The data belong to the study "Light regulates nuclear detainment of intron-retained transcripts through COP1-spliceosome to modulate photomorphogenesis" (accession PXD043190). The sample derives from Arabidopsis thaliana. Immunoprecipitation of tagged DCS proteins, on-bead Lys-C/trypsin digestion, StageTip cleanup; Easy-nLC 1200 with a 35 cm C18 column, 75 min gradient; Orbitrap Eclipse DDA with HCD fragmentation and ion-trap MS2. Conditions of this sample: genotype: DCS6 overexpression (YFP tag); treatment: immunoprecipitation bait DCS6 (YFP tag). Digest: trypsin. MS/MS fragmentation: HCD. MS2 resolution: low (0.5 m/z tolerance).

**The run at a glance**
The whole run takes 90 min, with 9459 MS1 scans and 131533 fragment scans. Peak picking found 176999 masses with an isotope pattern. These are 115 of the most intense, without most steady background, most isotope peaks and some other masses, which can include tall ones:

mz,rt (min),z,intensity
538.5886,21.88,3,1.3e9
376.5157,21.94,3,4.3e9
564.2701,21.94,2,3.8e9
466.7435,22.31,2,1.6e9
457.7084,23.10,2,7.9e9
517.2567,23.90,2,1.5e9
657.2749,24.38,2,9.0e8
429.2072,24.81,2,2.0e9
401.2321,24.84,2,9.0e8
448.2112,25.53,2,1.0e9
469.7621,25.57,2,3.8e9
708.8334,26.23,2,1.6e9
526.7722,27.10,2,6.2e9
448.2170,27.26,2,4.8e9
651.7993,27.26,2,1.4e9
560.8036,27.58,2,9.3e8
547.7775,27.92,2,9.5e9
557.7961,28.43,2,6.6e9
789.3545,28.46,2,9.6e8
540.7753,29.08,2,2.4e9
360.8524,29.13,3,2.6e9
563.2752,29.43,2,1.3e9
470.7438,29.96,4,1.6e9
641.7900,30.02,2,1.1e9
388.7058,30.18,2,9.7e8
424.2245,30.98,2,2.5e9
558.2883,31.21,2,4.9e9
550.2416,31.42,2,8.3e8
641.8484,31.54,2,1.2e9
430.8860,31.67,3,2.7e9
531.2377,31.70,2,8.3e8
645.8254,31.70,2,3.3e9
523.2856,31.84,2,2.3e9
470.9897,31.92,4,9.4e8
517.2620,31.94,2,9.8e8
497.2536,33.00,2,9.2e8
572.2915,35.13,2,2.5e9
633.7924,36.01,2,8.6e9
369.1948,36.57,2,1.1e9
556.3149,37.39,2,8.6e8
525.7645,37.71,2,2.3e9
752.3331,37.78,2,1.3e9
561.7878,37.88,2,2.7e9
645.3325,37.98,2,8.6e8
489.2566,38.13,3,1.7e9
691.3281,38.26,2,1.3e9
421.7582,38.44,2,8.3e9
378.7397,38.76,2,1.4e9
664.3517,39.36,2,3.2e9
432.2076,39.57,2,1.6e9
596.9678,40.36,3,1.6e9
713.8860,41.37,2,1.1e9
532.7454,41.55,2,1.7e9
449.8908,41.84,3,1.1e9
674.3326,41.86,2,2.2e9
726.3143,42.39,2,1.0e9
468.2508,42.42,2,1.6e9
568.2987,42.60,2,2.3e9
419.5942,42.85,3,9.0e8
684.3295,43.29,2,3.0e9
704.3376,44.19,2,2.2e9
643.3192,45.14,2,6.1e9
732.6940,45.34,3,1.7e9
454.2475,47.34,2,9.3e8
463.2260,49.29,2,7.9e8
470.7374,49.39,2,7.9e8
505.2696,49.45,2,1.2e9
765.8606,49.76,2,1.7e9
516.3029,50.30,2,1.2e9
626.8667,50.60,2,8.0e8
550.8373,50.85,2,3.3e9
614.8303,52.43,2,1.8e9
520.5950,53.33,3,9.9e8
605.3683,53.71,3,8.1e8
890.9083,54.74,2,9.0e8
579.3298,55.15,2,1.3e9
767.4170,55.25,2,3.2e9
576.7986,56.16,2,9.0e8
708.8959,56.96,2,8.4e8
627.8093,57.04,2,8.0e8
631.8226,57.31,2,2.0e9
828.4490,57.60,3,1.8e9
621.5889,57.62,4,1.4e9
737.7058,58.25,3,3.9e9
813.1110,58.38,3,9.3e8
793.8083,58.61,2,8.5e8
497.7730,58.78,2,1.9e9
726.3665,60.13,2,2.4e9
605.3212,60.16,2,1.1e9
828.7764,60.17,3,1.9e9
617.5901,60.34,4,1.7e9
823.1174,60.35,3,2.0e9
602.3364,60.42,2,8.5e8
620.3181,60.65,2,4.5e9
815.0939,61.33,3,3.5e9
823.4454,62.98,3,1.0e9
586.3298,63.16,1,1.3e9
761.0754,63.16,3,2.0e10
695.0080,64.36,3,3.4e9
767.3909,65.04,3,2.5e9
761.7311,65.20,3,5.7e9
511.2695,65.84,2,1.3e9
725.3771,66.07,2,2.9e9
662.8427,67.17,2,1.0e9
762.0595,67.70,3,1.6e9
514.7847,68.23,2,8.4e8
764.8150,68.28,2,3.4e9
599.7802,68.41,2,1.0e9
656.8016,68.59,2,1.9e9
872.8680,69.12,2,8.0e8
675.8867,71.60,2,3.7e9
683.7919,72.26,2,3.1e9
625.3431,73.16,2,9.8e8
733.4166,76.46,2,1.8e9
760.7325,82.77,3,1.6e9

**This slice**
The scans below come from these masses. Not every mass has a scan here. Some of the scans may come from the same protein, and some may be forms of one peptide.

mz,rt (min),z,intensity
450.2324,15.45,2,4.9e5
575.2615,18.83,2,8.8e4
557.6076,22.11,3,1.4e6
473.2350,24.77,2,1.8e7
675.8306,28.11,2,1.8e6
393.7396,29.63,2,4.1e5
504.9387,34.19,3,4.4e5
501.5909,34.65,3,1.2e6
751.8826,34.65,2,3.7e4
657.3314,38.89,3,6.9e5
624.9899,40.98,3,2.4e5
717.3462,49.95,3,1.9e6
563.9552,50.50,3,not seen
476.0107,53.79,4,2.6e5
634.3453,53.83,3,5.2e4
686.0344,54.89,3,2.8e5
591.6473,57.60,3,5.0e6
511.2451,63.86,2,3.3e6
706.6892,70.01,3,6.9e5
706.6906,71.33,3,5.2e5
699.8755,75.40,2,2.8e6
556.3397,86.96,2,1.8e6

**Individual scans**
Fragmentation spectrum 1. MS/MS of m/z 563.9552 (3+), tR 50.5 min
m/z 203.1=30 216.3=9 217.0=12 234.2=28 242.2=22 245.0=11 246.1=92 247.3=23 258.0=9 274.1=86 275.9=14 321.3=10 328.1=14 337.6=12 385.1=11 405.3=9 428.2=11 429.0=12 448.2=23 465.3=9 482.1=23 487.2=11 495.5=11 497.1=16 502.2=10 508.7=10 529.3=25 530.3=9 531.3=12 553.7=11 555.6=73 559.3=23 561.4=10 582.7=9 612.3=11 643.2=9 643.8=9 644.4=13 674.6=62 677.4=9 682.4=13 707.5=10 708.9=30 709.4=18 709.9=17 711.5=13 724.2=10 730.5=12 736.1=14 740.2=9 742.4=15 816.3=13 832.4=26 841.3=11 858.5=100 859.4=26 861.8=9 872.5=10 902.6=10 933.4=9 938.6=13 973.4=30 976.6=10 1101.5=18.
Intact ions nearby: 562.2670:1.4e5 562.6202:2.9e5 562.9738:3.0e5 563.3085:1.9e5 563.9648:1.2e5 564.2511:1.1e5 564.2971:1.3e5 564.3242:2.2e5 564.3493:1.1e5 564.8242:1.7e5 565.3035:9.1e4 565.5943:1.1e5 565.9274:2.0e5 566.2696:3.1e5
Peptide candidates:
  SWMALKDPSPETISK, very high
From: Phototropin-1 (PHOT1, O48963)
Fragment ions: 234.2 y2, 448.2 y4, 337.6 y6++, 858.5 y8, 973.4 y9, 487.2 y9++, 1101.5 y10, 643.8 y12++, 708.9 y13++, 274.1 b2, 203.1 b3++, 832.4 b7, 465.3 b8++, 508.7 b9++, 559.3 y5-H2O, 246.1 a2, 859.4 y8 isotope

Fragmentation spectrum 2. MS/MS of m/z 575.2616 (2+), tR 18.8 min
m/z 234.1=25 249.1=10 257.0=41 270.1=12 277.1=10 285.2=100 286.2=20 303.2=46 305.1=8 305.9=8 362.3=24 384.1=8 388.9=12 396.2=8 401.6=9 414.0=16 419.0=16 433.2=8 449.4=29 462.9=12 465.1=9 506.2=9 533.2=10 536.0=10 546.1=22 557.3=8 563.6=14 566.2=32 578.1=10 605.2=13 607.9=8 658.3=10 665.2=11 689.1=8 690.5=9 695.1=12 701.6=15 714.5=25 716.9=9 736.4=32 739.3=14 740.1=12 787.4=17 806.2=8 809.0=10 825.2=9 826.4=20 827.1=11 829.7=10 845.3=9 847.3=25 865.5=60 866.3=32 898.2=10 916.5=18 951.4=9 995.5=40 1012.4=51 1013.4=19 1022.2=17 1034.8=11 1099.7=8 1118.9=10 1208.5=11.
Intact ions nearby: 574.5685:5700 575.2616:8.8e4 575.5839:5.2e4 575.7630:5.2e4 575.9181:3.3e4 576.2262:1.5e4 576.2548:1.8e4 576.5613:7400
Peptide candidates:
  HFEASESGASK, very high
From: Eukaryotic translation initiation factor 5A-2 (ELF5A-2, Q93VP3)
Fragment ions: 234.1 y2, 362.3 y4, 449.4 y5, 665.2 y7, 736.4 y8, 865.5 y9, 1012.4 y10, 285.2 b2, 845.3 b8, 916.5 b9, 995.5 y10-NH3, 396.2 b3-H2O, 257.0 a2, 566.2 prec-H2O++, 866.3 y9 isotope, 1013.4 y10 isotope

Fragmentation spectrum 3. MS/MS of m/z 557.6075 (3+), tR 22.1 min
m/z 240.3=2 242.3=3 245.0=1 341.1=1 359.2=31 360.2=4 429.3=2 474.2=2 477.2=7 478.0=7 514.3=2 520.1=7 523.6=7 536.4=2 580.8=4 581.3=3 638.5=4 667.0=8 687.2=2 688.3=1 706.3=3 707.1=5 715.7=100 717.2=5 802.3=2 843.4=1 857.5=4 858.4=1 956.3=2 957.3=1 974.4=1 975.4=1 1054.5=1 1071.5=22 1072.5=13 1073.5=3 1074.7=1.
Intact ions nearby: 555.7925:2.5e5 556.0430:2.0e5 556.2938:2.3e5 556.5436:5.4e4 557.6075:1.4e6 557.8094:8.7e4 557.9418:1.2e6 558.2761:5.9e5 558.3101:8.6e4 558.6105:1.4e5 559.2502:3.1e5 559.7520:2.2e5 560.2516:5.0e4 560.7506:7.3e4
Peptide candidates:
  IKPGDDNSVRDDPSR, very high
From: DDB1- and CUL4-associated factor homolog 1 (DCAF1, Q9M086)
Fragment ions: 359.2 y3, 474.2 y4, 523.6 y9++, 580.8 y10++, 638.5 y11++, 667.0 y12++, 715.7 y13++, 520.1 y14+++, 242.3 b2, 360.2 y3 isotope

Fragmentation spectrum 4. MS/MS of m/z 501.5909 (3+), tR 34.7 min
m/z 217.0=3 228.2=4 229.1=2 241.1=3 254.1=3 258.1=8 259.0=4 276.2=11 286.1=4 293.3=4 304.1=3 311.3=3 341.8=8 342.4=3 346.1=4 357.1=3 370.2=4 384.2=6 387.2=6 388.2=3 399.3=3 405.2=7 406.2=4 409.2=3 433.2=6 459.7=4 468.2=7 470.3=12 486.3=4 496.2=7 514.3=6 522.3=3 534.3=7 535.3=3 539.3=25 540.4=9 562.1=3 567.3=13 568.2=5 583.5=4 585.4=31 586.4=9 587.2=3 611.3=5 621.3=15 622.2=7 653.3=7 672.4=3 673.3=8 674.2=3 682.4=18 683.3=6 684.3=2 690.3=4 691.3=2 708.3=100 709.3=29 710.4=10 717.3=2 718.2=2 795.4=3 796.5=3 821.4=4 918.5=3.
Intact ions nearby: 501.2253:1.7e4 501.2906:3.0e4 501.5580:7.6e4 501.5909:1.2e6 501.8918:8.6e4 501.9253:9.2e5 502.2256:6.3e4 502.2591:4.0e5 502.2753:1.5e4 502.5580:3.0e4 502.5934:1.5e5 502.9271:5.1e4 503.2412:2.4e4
Peptide candidates:
  VKELDPISSEEEK, very high
From: rRNA methyltransferase 1, mitochondrial (At2g19870, Q8W497)
Fragment ions: 276.2 y2, 405.2 y3, 534.3 y4, 621.3 y5, 708.3 y6, 821.4 y7, 918.5 y8, 459.7 y8++, 228.2 b2, 470.3 b4, 585.4 b5, 682.4 b6, 341.8 b6++, 795.4 b7, 258.1 y2-H2O, 387.2 y3-H2O, 567.3 b5-H2O, 535.3 y4 isotope, 568.2 b5-H2O isotope, 586.4 b5 isotope, 622.2 y5 isotope, 683.3 b6 isotope, 709.3 y6 isotope

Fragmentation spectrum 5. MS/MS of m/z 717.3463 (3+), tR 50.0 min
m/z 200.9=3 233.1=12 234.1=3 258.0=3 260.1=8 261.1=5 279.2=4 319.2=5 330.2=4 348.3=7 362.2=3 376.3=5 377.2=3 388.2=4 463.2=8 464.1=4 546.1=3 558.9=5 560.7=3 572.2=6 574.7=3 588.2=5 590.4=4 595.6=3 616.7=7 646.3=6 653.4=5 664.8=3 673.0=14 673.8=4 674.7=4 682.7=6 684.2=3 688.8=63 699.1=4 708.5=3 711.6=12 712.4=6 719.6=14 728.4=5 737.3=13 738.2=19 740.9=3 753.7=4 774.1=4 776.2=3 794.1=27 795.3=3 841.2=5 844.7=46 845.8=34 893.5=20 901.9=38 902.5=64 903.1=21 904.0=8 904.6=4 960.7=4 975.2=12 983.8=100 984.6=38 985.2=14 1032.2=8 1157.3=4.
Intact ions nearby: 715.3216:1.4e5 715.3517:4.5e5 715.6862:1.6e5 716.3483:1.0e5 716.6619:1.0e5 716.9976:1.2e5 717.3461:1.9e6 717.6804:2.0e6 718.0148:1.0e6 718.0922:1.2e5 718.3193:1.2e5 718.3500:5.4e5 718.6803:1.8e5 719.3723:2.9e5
Peptide candidates:
  SPYDTLELDRNAEEEQIK, very high
From: J domain-containing protein (At1g77930, A0A178WJI9)
Fragment ions: 260.1 y2, 646.3 y5, 558.9 y9++, 673.0 y11++, 737.3 y12++, 794.1 y13++, 844.7 y14++, 901.9 y15++, 983.8 y16++, 1032.2 y17++, 348.3 b3, 463.2 b4, 546.1 b5-H2O, 688.8 b12++ or y17+++, 711.6 prec-H2O+++

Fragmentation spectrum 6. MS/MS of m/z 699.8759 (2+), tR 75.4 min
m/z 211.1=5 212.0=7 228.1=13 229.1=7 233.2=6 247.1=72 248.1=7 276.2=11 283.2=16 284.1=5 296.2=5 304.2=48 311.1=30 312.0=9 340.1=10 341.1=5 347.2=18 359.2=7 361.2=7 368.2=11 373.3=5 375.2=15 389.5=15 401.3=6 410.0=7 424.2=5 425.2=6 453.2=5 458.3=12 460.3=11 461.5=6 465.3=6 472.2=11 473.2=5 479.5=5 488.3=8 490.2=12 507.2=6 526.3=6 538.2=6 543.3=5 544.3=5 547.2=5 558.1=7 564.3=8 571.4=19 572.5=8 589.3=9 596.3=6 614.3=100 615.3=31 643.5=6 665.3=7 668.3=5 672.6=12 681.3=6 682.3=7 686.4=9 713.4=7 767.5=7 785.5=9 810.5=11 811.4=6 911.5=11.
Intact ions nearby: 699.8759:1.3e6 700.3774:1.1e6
Peptide candidates:
  VAGFITPVPGGVGPM, very high
From: Bifunctional protein FolD 2 (FOLD2, Q9LHH7)
Fragment ions: 247.1 y2, 304.2 y3, 614.3 y7, 713.4 y8, 810.5 y9, 911.5 y10, 228.1 b3, 375.2 b4, 488.3 b5, 589.3 b6, 686.4 b7, 785.5 b8, 596.3 y7-H2O, 571.4 b6-H2O, 668.3 b7-H2O, 767.5 b8-H2O, 347.2 a4, 460.3 y5 or a5, 572.5 b6-H2O isotope, 615.3 y7 isotope, 811.4 y9 isotope

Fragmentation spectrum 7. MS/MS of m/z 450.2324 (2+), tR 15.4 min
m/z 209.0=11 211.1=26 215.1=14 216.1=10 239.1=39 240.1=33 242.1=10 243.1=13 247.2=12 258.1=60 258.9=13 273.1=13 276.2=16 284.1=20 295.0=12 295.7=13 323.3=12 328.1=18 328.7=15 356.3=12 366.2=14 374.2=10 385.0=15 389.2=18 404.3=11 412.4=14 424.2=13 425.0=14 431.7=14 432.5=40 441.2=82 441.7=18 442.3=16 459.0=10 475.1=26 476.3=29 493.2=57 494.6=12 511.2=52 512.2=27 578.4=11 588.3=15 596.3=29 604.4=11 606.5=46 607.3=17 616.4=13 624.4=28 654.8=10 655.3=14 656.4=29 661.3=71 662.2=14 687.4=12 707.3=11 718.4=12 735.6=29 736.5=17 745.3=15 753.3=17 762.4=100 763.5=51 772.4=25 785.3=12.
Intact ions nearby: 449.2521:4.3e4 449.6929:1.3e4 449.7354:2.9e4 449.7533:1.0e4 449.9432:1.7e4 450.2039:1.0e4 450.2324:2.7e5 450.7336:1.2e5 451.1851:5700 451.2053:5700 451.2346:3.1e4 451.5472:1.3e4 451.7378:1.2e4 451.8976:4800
Peptide candidates:
  HTEGAKEK, moderate
From: Phototropin-1 (PHOT1, O48963), if the peptide is right
Fragment ions: 276.2 y2, 404.3 y3, 661.3 y6, 762.4 y7, 239.1 b2, 753.3 b7, 211.1 a2, 441.2 prec-H2O++, 662.2 y6 isotope, 763.5 y7 isotope

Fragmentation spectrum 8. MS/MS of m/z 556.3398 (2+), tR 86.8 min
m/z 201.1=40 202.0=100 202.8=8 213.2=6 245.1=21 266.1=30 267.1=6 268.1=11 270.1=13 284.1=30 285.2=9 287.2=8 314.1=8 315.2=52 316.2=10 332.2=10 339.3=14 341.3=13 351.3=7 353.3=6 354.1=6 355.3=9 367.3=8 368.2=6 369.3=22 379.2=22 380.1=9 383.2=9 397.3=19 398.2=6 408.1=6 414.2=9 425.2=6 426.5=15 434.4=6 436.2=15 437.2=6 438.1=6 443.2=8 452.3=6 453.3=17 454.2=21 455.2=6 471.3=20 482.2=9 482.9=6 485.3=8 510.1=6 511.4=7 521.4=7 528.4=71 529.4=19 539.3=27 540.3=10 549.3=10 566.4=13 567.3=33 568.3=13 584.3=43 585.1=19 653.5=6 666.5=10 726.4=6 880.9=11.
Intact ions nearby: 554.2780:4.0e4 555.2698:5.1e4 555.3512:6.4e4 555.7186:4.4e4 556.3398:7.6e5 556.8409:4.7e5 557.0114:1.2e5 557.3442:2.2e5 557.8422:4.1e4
Peptide candidates:
  SNIVGLPVSLL, very high
From: Bifunctional protein FolD 2 (FOLD2, Q9LHH7)
Fragment ions: 245.1 y2, 332.2 y3, 528.4 y5, 202.0 b2, 315.2 b3, 414.2 b4, 471.3 b5, 584.3 b6, 314.1 y3-H2O, 453.3 b5-H2O, 454.2 b5-NH3, 566.4 b6-H2O, 567.3 b6-NH3, 287.2 a3, 653.5 a7, 455.2 b5-NH3 isotope, 529.4 y5 isotope, 568.3 b6-NH3 isotope, 585.1 b6 isotope

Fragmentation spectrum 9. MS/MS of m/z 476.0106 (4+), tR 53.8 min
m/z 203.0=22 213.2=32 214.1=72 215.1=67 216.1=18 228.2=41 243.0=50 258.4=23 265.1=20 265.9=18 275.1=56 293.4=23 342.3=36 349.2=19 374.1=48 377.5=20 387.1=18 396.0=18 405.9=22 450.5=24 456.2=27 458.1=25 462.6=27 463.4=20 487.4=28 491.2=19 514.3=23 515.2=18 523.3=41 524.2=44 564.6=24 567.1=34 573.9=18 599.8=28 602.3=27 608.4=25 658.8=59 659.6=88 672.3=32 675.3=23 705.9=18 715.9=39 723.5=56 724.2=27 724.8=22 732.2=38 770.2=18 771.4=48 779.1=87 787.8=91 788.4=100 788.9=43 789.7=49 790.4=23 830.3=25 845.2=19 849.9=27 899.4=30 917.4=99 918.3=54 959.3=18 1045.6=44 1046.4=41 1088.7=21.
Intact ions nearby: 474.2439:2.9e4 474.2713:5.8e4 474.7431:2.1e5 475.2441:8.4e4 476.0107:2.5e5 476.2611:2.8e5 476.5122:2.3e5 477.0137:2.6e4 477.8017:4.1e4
Peptide candidates:
  NVIEETAVKEGEDLVKK, very high
From: Phototropin-1 (PHOT1, O48963)
Fragment ions: 275.1 y2, 374.1 y3, 487.4 y4, 602.3 y5, 788.4 y7, 917.4 y8, 1045.6 y9, 523.3 y9++, 349.2 y9+++, 608.4 y11++, 405.9 y11+++, 658.8 y12++, 723.5 y13++, 787.8 y14++, 214.1 b2, 456.2 b4, 514.3 y9-H2O++, 918.3 y8 isotope

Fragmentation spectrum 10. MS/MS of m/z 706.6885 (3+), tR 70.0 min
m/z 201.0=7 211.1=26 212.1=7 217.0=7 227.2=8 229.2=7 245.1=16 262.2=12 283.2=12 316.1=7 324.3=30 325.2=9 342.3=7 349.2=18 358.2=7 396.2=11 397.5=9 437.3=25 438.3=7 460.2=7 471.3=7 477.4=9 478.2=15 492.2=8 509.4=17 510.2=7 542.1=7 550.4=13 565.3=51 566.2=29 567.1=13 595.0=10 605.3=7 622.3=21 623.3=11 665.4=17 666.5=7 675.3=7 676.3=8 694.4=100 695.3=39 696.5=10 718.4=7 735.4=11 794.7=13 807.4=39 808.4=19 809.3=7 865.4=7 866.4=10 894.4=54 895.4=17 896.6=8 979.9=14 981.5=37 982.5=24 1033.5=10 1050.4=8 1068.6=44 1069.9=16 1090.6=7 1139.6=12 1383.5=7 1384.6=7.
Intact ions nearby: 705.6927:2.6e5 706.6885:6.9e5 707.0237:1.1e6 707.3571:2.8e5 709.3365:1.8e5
Peptide candidates:
  NAPILLIDEASSSIESESSR, high
  NAPIILIDEASSSIESESSR, very low
From: ABC transporter B family member 6 (ABCB6, Q8LPT1) (or a close relative)
Fragment ions (best match): 262.2 y2, 349.2 y3, 478.2 y4, 565.3 y5, 694.4 y6, 807.4 y7, 894.4 y8, 981.5 y9, 1068.6 y10, 1139.6 y11, 1383.5 y13, 283.2 b3, 396.2 b4, 509.4 b5, 622.3 b6, 735.4 b7, 245.1 y2-NH3, 460.2 y4-H2O, 676.3 y6-H2O, 718.4 b7-NH3, 510.2 b5 isotope, 623.3 b6 isotope, 695.3 y6 isotope, 808.4 y7 isotope, 895.4 y8 isotope, 982.5 y9 isotope, 1384.6 y13 isotope

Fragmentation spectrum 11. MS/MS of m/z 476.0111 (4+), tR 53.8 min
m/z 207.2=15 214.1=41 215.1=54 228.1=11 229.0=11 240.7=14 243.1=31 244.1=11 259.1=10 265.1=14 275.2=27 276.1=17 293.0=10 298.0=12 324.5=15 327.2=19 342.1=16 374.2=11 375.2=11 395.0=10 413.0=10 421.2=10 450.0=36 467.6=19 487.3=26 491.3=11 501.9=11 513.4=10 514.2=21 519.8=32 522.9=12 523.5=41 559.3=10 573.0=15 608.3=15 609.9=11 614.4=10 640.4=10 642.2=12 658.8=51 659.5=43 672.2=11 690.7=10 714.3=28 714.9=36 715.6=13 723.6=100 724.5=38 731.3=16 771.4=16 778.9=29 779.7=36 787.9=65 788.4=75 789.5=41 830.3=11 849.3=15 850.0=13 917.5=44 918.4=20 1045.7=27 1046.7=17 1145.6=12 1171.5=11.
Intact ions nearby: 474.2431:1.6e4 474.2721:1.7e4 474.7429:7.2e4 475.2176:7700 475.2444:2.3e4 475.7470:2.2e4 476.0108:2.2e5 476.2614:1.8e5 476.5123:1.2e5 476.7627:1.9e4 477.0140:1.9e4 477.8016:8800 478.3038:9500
Same precursor as scan 9 and at about the same time. The peaks in common include scan 9's y7, y8, y9, y9++, y11++, y12++, y13++ and y14++.
Peptide candidates:
  NVIEETAVKEGEDLVKK, very high
From: Phototropin-1 (PHOT1, O48963)
Fragment ions: 275.2 y2, 374.2 y3, 487.3 y4, 788.4 y7, 917.5 y8, 1045.7 y9, 523.5 y9++, 573.0 y10++, 608.3 y11++, 658.8 y12++, 723.6 y13++, 787.9 y14++, 214.1 b2, 327.2 b3, 771.4 y7-NH3, 789.5 y7 isotope, 918.4 y8 isotope, 1046.7 y9 isotope

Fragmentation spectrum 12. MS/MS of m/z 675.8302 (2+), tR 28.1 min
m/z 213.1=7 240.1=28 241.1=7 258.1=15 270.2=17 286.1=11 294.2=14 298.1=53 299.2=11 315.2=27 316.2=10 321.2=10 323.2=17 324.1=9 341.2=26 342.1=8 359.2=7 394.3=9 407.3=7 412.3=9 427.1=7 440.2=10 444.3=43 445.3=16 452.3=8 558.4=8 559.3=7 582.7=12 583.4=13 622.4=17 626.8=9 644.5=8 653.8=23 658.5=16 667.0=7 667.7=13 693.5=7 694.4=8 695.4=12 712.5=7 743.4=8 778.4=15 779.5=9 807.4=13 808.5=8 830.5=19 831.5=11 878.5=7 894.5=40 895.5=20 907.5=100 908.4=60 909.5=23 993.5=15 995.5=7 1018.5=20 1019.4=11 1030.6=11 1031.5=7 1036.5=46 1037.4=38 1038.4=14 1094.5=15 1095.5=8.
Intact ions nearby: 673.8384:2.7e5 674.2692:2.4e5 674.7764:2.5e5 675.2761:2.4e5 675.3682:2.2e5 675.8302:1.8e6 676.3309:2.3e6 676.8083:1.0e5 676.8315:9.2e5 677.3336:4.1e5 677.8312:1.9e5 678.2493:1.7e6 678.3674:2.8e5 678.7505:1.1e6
Peptide candidates:
  WKEPDSSTVSSK, very high
From: Light-harvesting complex-like protein 3 isotype 2, chloroplastic (LIL3.2, Q6NKS4)
Fragment ions: 321.2 y3, 695.4 y7, 907.5 y9, 1036.5 y10, 315.2 b2, 444.3 b3, 743.4 b6, 830.5 b7, 1030.6 b9, 1018.5 y10-H2O, 298.1 b2-NH3, 427.1 b3-NH3, 667.0 prec-H2O++, 445.3 b3 isotope, 831.5 b7 isotope, 908.4 y9 isotope, 1019.4 y10-H2O isotope, 1031.5 b9 isotope, 1037.4 y10 isotope

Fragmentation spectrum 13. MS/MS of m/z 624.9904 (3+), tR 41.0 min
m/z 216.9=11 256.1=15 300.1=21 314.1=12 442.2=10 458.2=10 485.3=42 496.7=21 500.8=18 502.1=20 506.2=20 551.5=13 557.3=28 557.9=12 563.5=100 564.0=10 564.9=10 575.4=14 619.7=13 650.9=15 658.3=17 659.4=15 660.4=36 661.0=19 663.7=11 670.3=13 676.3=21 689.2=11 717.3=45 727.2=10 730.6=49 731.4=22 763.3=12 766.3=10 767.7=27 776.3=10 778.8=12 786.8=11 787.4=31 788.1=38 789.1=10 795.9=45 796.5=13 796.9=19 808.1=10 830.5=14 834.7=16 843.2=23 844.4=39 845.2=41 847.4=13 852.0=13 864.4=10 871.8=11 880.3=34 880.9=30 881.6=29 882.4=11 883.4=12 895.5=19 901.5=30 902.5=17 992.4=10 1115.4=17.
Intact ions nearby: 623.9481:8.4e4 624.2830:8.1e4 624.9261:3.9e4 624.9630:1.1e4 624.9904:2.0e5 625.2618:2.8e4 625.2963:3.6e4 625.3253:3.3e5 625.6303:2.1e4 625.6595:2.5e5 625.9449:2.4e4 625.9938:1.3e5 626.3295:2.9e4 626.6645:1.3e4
Peptide candidates:
  LGENGSSLDVGEKEPTIK, very high
From: ABC transporter B family member 6 (ABCB6, Q8LPT1)
Fragment ions: 458.2 y4, 844.4 y7, 901.5 y8, 500.8 y9++, 1115.4 y10, 658.3 y12++, 730.6 y14++, 787.4 y15++, 852.0 y16++, 880.3 y17++, 300.1 b3, 883.4 y8-H2O, 902.5 y8 isotope

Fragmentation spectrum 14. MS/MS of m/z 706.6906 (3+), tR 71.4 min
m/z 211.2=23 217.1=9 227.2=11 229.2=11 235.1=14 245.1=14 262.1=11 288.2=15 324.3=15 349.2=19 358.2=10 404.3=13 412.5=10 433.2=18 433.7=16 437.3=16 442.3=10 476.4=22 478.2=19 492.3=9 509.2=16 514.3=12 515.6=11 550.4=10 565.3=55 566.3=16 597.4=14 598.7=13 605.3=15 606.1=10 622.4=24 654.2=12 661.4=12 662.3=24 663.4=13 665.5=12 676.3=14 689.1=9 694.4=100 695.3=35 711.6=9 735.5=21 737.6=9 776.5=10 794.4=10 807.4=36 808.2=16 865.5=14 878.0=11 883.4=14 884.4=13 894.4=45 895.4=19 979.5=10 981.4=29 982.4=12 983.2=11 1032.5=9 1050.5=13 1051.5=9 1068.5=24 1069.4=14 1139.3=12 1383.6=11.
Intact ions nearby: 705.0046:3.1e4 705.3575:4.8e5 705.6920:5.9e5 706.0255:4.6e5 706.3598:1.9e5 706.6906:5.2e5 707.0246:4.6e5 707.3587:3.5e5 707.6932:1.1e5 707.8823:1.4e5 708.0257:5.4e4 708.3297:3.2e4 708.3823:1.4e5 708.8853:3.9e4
The same precursor as scan 10. Shared peaks include scan 10's y4, y5, y6, y7, y8, y9, y10 and y13.
Peptide candidates:
  NAPILLIDEASSSIESESSR, high
  NAPIILIDEASSSIESESSR, very low
From: ABC transporter B family member 6 (ABCB6, Q8LPT1) (or a close relative)
Fragment ions (best match): 262.1 y2, 349.2 y3, 478.2 y4, 565.3 y5, 694.4 y6, 807.4 y7, 404.3 y7++, 894.4 y8, 981.4 y9, 1068.5 y10, 1383.6 y13, 509.2 b5, 622.4 b6, 735.5 b7, 979.5 b9, 245.1 y2-NH3, 676.3 y6-H2O, 605.3 b6-NH3, 1050.5 b10 or y10-H2O, 566.3 y5 isotope, 695.3 y6 isotope, 808.2 y7 isotope, 895.4 y8 isotope, 982.4 y9 isotope, 1069.4 y10 isotope

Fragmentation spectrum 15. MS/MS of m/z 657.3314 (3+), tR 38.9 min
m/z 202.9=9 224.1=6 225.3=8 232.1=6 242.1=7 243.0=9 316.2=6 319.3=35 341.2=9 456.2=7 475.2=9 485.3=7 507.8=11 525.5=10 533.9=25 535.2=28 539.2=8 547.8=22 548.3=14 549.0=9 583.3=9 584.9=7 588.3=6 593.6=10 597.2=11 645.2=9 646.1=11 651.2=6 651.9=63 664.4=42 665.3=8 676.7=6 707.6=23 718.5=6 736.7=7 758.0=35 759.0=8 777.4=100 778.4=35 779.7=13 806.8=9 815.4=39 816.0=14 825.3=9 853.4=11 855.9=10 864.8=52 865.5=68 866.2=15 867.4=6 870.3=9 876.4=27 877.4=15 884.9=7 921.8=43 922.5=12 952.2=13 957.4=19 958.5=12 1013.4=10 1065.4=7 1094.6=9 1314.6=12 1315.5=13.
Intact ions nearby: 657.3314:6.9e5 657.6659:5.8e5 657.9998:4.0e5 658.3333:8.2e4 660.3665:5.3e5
Peptide candidates:
  KIVDTVEGDHVLETDSGR, very high
From: DDB1- and CUL4-associated factor homolog 1 (DCAF1, Q9M086)
Fragment ions: 232.1 y2, 319.3 y3, 535.2 y5, 664.4 y6, 777.4 y7, 876.4 y8, 1013.4 y9, 1314.6 y12, 707.6 y13++, 758.0 y14++, 815.4 y15++, 864.8 y16++, 921.8 y17++, 242.1 b2, 341.2 b3, 456.2 b4, 957.4 b9, 1094.6 b10, 547.8 b10++, 597.2 b11++, 718.5 b13++, 870.3 b16++, 224.1 b2-H2O, 588.3 b11-H2O++, 593.6 y11++ or b17-H2O+++, 665.3 y6 isotope, 778.4 y7 isotope, 877.4 y8 isotope, 958.5 b9 isotope

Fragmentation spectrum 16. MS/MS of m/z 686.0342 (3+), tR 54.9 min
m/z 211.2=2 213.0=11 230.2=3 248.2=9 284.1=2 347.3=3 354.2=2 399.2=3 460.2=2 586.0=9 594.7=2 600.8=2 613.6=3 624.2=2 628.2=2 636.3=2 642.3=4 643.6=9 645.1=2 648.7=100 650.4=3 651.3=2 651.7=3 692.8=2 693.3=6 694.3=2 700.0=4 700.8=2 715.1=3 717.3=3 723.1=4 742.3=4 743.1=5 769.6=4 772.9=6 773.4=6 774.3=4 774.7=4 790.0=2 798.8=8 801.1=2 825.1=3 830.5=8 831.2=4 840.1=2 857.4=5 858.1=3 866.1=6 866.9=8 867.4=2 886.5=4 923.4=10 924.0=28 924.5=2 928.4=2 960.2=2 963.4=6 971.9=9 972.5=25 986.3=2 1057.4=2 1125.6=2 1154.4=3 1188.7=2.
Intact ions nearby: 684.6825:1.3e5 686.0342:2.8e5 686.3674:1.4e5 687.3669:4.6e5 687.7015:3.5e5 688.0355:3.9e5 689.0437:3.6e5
Peptide candidates:
  IPDADTASRQDIDVVLVTK, very high
From: NERD domain-containing protein (C24_LOCUS5391, A0A5S9WS47)
Fragment ions: 248.2 y2, 347.3 y3, 460.2 y4, 773.4 y7, 886.5 y8, 643.6 y11++, 772.9 y14++, 830.5 y15++, 866.1 y16++, 923.4 y17++, 971.9 y18++, 648.7 y18+++, 211.2 b2, 586.0 b11++, 700.0 b13++, 798.8 b15++, 230.2 y2-H2O

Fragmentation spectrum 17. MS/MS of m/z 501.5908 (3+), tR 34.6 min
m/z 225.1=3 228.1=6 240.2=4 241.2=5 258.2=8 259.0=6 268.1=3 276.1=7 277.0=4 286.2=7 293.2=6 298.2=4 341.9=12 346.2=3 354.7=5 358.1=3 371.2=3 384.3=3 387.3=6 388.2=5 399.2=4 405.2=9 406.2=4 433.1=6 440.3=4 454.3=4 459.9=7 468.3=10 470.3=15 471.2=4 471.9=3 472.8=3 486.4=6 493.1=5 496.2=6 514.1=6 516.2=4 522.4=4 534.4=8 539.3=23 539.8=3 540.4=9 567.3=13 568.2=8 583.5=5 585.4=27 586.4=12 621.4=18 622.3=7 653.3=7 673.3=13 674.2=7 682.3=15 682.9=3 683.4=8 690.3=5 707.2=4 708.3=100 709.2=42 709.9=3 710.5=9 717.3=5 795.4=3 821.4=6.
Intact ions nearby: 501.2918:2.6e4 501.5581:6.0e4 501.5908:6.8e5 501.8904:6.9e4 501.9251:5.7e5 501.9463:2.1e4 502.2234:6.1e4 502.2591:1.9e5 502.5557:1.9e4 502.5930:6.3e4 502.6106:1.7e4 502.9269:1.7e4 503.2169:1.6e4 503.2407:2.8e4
Same precursor as scan 4 and at about the same time. Recurring here: that scan's b6, b6++, b7, y3, y4, y5, y6 and y7.
Peptide candidates:
  VKELDPISSEEEK, very high
From: rRNA methyltransferase 1, mitochondrial (At2g19870, Q8W497)
Fragment ions: 405.2 y3, 534.4 y4, 621.4 y5, 708.3 y6, 821.4 y7, 228.1 b2, 470.3 b4, 585.4 b5, 682.3 b6, 341.9 b6++, 795.4 b7, 258.2 y2-H2O, 567.3 b5-H2O, 471.2 b4 isotope, 586.4 b5 isotope, 622.3 y5 isotope, 709.2 y6 isotope

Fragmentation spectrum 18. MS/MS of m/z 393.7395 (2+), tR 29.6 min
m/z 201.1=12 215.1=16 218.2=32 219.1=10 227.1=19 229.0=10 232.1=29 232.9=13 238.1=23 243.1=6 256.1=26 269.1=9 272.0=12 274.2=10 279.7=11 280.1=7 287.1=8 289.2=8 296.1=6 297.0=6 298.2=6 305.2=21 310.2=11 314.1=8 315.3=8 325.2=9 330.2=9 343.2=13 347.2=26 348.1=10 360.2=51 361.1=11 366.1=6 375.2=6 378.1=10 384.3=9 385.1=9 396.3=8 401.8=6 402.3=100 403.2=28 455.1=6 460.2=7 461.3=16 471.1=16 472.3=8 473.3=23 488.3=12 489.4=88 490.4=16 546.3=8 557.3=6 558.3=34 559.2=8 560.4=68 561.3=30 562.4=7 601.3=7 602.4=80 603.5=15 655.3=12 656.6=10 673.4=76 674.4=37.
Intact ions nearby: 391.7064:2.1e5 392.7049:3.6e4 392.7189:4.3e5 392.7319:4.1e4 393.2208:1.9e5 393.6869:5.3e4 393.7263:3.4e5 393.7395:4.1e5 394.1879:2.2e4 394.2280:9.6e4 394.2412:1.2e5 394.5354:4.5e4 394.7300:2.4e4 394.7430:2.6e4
Peptide candidates:
  LLSAPSAK, high
From: Ubiquitin carboxyl-terminal hydrolase 23 (UBP23, Q9FPS4)
Fragment ions: 218.2 y2, 305.2 y3, 402.3 y4, 473.3 y5, 560.4 y6, 673.4 y7, 227.1 b2, 314.1 b3, 384.3 y4-H2O, 296.1 b3-H2O, 403.2 y4 isotope, 561.3 y6 isotope, 674.4 y7 isotope

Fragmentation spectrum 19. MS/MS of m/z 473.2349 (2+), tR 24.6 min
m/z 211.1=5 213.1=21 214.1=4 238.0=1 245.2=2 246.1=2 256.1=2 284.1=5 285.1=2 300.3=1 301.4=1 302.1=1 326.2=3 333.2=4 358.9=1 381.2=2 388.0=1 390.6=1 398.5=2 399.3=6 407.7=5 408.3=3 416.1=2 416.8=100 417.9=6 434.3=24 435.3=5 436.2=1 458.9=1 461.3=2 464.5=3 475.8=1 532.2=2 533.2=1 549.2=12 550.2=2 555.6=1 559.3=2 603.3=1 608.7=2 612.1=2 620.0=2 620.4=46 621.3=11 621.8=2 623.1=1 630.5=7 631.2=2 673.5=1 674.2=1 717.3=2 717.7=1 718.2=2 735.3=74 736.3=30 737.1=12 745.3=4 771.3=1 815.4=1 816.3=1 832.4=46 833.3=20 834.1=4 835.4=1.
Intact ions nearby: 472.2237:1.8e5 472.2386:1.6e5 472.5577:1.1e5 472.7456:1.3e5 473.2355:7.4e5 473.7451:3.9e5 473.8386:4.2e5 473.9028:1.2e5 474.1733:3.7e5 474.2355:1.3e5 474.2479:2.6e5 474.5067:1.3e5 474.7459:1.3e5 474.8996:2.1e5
Peptide candidates:
  IPDADTASR, very high
From: NERD domain-containing protein (C24_LOCUS5391, A0A5S9WS47)
Fragment ions: 333.2 y3, 434.3 y4, 549.2 y5, 620.4 y6, 735.3 y7, 832.4 y8, 416.8 y8++, 211.1 b2, 326.2 b3, 718.2 y7-NH3, 435.3 y4 isotope, 550.2 y5 isotope, 621.3 y6 isotope, 736.3 y7 isotope, 833.3 y8 isotope

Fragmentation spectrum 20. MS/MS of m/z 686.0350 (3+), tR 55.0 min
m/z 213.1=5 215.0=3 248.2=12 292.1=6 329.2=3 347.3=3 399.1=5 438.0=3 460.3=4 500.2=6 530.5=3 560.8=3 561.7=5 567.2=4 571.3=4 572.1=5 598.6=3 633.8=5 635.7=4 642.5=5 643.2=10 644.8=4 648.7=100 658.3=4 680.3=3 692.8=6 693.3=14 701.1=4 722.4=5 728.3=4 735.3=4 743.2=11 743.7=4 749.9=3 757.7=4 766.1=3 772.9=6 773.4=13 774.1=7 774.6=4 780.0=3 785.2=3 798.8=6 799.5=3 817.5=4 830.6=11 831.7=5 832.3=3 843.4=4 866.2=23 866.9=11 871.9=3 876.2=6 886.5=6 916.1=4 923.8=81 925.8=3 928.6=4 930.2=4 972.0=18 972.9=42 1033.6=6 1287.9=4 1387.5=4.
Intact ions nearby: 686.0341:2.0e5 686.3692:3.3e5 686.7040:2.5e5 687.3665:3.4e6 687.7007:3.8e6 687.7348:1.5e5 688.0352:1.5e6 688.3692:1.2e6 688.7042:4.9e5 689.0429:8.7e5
Same precursor as scan 16 and at about the same time. Recurring here: that scan's y8, y11++, y14++, y15++, y16++, y17++, y18++ and y18+++.
Peptide candidates:
  IPDADTASRQDIDVVLVTK, very high
From: NERD domain-containing protein (C24_LOCUS5391, A0A5S9WS47)
Fragment ions: 248.2 y2, 347.3 y3, 460.3 y4, 658.3 y6, 773.4 y7, 886.5 y8, 643.2 y11++, 722.4 y13++, 772.9 y14++, 830.6 y15++, 866.2 y16++, 923.8 y17++, 972.0 y18++, 648.7 y18+++, 329.2 y3-H2O, 743.2 a8

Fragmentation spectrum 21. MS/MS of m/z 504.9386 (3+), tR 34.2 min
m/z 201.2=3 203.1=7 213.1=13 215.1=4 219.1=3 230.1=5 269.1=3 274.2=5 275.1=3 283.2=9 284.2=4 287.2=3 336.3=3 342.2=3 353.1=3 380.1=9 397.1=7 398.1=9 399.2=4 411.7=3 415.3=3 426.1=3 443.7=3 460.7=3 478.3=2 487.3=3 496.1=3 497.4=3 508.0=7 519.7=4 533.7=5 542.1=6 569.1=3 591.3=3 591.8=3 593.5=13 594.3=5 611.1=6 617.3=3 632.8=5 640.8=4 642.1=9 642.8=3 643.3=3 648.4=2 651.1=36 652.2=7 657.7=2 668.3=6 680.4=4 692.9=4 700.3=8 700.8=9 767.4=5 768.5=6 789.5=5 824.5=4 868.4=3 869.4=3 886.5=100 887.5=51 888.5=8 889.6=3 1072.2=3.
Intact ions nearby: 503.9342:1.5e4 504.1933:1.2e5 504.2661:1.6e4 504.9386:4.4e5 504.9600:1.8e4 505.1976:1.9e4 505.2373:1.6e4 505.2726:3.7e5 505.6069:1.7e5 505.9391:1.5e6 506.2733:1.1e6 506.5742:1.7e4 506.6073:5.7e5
Peptide candidates:
  LVDNGKPGDRIEVT, very high
From: DNA replication licensing factor MCM4 (MCM4, Q0WVF5)
Fragment ions: 219.1 y2, 617.3 y5, 789.5 y7, 886.5 y8, 508.0 y9++, 593.5 y11++, 651.1 y12++, 700.8 y13++, 213.1 b2, 201.2 y2-H2O, 642.1 y12-H2O++, 887.5 y8 isotope

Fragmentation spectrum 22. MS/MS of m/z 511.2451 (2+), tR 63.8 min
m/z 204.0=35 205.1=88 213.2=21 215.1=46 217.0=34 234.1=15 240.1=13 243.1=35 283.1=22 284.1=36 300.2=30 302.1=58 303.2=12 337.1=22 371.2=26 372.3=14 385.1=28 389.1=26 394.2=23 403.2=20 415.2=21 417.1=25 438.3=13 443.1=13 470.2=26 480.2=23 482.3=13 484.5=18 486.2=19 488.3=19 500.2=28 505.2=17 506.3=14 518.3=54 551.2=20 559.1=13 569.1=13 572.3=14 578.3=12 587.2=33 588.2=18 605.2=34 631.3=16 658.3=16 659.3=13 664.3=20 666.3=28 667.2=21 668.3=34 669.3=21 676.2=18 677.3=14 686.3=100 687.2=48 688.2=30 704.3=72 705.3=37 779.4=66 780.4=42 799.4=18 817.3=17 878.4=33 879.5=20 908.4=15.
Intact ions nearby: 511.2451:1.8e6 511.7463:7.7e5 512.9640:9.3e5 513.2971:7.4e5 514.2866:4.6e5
Peptide candidates:
  TDWDSVIVS, very high
From: Light-harvesting complex-like protein 3 isotype 2, chloroplastic (LIL3.2, Q6NKS4)
Fragment ions: 205.1 y2, 417.1 y4, 217.0 b2, 403.2 b3, 518.3 b4, 605.2 b5, 704.3 b6, 817.3 b7, 300.2 y3-H2O, 385.1 b3-H2O, 500.2 b4-H2O, 587.2 b5-H2O, 686.3 b6-H2O, 799.4 b7-H2O, 687.2 b6-H2O isotope, 705.3 b6 isotope

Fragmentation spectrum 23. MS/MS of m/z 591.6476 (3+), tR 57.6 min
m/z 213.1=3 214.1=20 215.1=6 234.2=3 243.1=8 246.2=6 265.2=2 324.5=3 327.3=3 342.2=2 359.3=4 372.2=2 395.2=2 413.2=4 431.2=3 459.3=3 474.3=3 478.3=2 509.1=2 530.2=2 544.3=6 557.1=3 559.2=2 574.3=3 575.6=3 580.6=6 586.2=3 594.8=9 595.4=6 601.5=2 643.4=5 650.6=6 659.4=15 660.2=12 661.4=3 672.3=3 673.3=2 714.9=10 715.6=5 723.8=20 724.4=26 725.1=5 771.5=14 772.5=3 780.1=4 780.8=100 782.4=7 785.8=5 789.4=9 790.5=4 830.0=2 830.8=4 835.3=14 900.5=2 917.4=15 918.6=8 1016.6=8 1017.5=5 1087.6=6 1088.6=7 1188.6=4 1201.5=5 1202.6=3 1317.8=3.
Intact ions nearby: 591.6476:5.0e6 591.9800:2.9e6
Relative to scan 9, this peptide measures about 128.09 Da lighter. The peaks in common include that scan's b2. Moved by the same mass: scan 9's y3 to 246.2 (y2 here), y4 to 359.3 (y3 here), y5 to 474.3 (y4 here), y8 to 789.4 (y7 here), y9 to 917.4 (y8 here).
Peptide candidates:
  NVIEETAVKEGEDLVK, very high
From: Phototropin-1 (PHOT1, O48963)
Fragment ions: 246.2 y2, 359.3 y3, 474.3 y4, 789.4 y7, 395.2 y7++, 917.4 y8, 459.3 y8++, 1016.6 y9, 1087.6 y10, 544.3 y10++, 1188.6 y11, 594.8 y11++, 1317.8 y12, 659.4 y12++, 724.4 y13++, 780.8 y14++, 830.0 y15++, 214.1 b2, 327.3 b3, 900.5 y8-NH3, 714.9 y13-H2O++, 771.5 y14-H2O++ or y7-H2O, 790.5 y7 isotope, 918.6 y8 isotope, 1017.5 y9 isotope

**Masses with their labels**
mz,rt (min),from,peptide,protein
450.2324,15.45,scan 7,HTEGAKEK (uncertain),"PHOT1, if the peptide is right"
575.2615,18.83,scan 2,HFEASESGASK,ELF5A-2
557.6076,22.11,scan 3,IKPGDDNSVRDDPSR,DCAF1
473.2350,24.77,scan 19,IPDADTASR,NERD domain-containing protein (A0A5S9WS47)
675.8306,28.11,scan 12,WKEPDSSTVSSK,LIL3.2
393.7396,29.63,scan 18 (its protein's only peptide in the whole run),LLSAPSAK,UBP23 (rests on one peptide)
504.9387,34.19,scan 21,LVDNGKPGDRIEVT,MCM4
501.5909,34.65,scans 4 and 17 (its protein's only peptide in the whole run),VKELDPISSEEEK,"rRNA methyltransferase 1, mitochondrial (Q8W497) (rests on one peptide)"
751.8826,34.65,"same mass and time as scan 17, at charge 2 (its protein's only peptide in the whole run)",VKELDPISSEEEK,"rRNA methyltransferase 1, mitochondrial (Q8W497) (rests on one peptide)"
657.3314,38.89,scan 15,KIVDTVEGDHVLETDSGR,DCAF1
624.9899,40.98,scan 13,LGENGSSLDVGEKEPTIK,ABCB6
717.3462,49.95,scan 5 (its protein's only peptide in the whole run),SPYDTLELDRNAEEEQIK,J domain-containing protein (A0A178WJI9) (rests on one peptide)
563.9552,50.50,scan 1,SWMALKDPSPETISK,PHOT1
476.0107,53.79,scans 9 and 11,NVIEETAVKEGEDLVKK,PHOT1
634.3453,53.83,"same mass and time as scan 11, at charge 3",NVIEETAVKEGEDLVKK,PHOT1
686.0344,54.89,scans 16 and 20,IPDADTASRQDIDVVLVTK,NERD domain-containing protein (A0A5S9WS47)
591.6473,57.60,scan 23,NVIEETAVKEGEDLVK,PHOT1
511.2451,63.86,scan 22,TDWDSVIVS,LIL3.2
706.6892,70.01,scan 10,NAPILLIDEASSSIESESSR,ABCB6 (or a close relative)
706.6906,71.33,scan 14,NAPILLIDEASSSIESESSR,ABCB6 (or a close relative)
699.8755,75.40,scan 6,VAGFITPVPGGVGPM,FOLD2
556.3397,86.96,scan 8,SNIVGLPVSLL,FOLD2

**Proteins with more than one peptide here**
- Scans 1, 9, 11 and 23: 3 peptides of Phototropin-1 (PHOT1, O48963). These scans cover residues 84-98 and 587-603 of its 996 residues. Scan 7 may belong here too.
- Scans 3 and 15: 2 peptides of DDB1- and CUL4-associated factor homolog 1 (DCAF1, Q9M086). These scans cover residues 260-277 and 308-322 of its 1883 residues.
- Scans 6 and 8: 2 peptides of Bifunctional protein FolD 2 (FOLD2, Q9LHH7). These scans cover residues 176-186 and 266-280 of its 299 residues.
- Scans 10, 13 and 14: 2 peptides of ABC transporter B family member 6 (ABCB6, Q8LPT1). These scans cover residues 724-741 and 1314-1333 of its 1407 residues. 1 of the peptides could also come from a close relative.
- Scans 12 and 22: 2 peptides of Light-harvesting complex-like protein 3 isotype 2, chloroplastic (LIL3.2, Q6NKS4). These scans cover residues 120-128 and 246-257 of its 258 residues.
- Scans 16, 19 and 20: 2 peptides of NERD domain-containing protein (C24_LOCUS5391, A0A5S9WS47). These scans cover residues 56-74 of its 319 residues.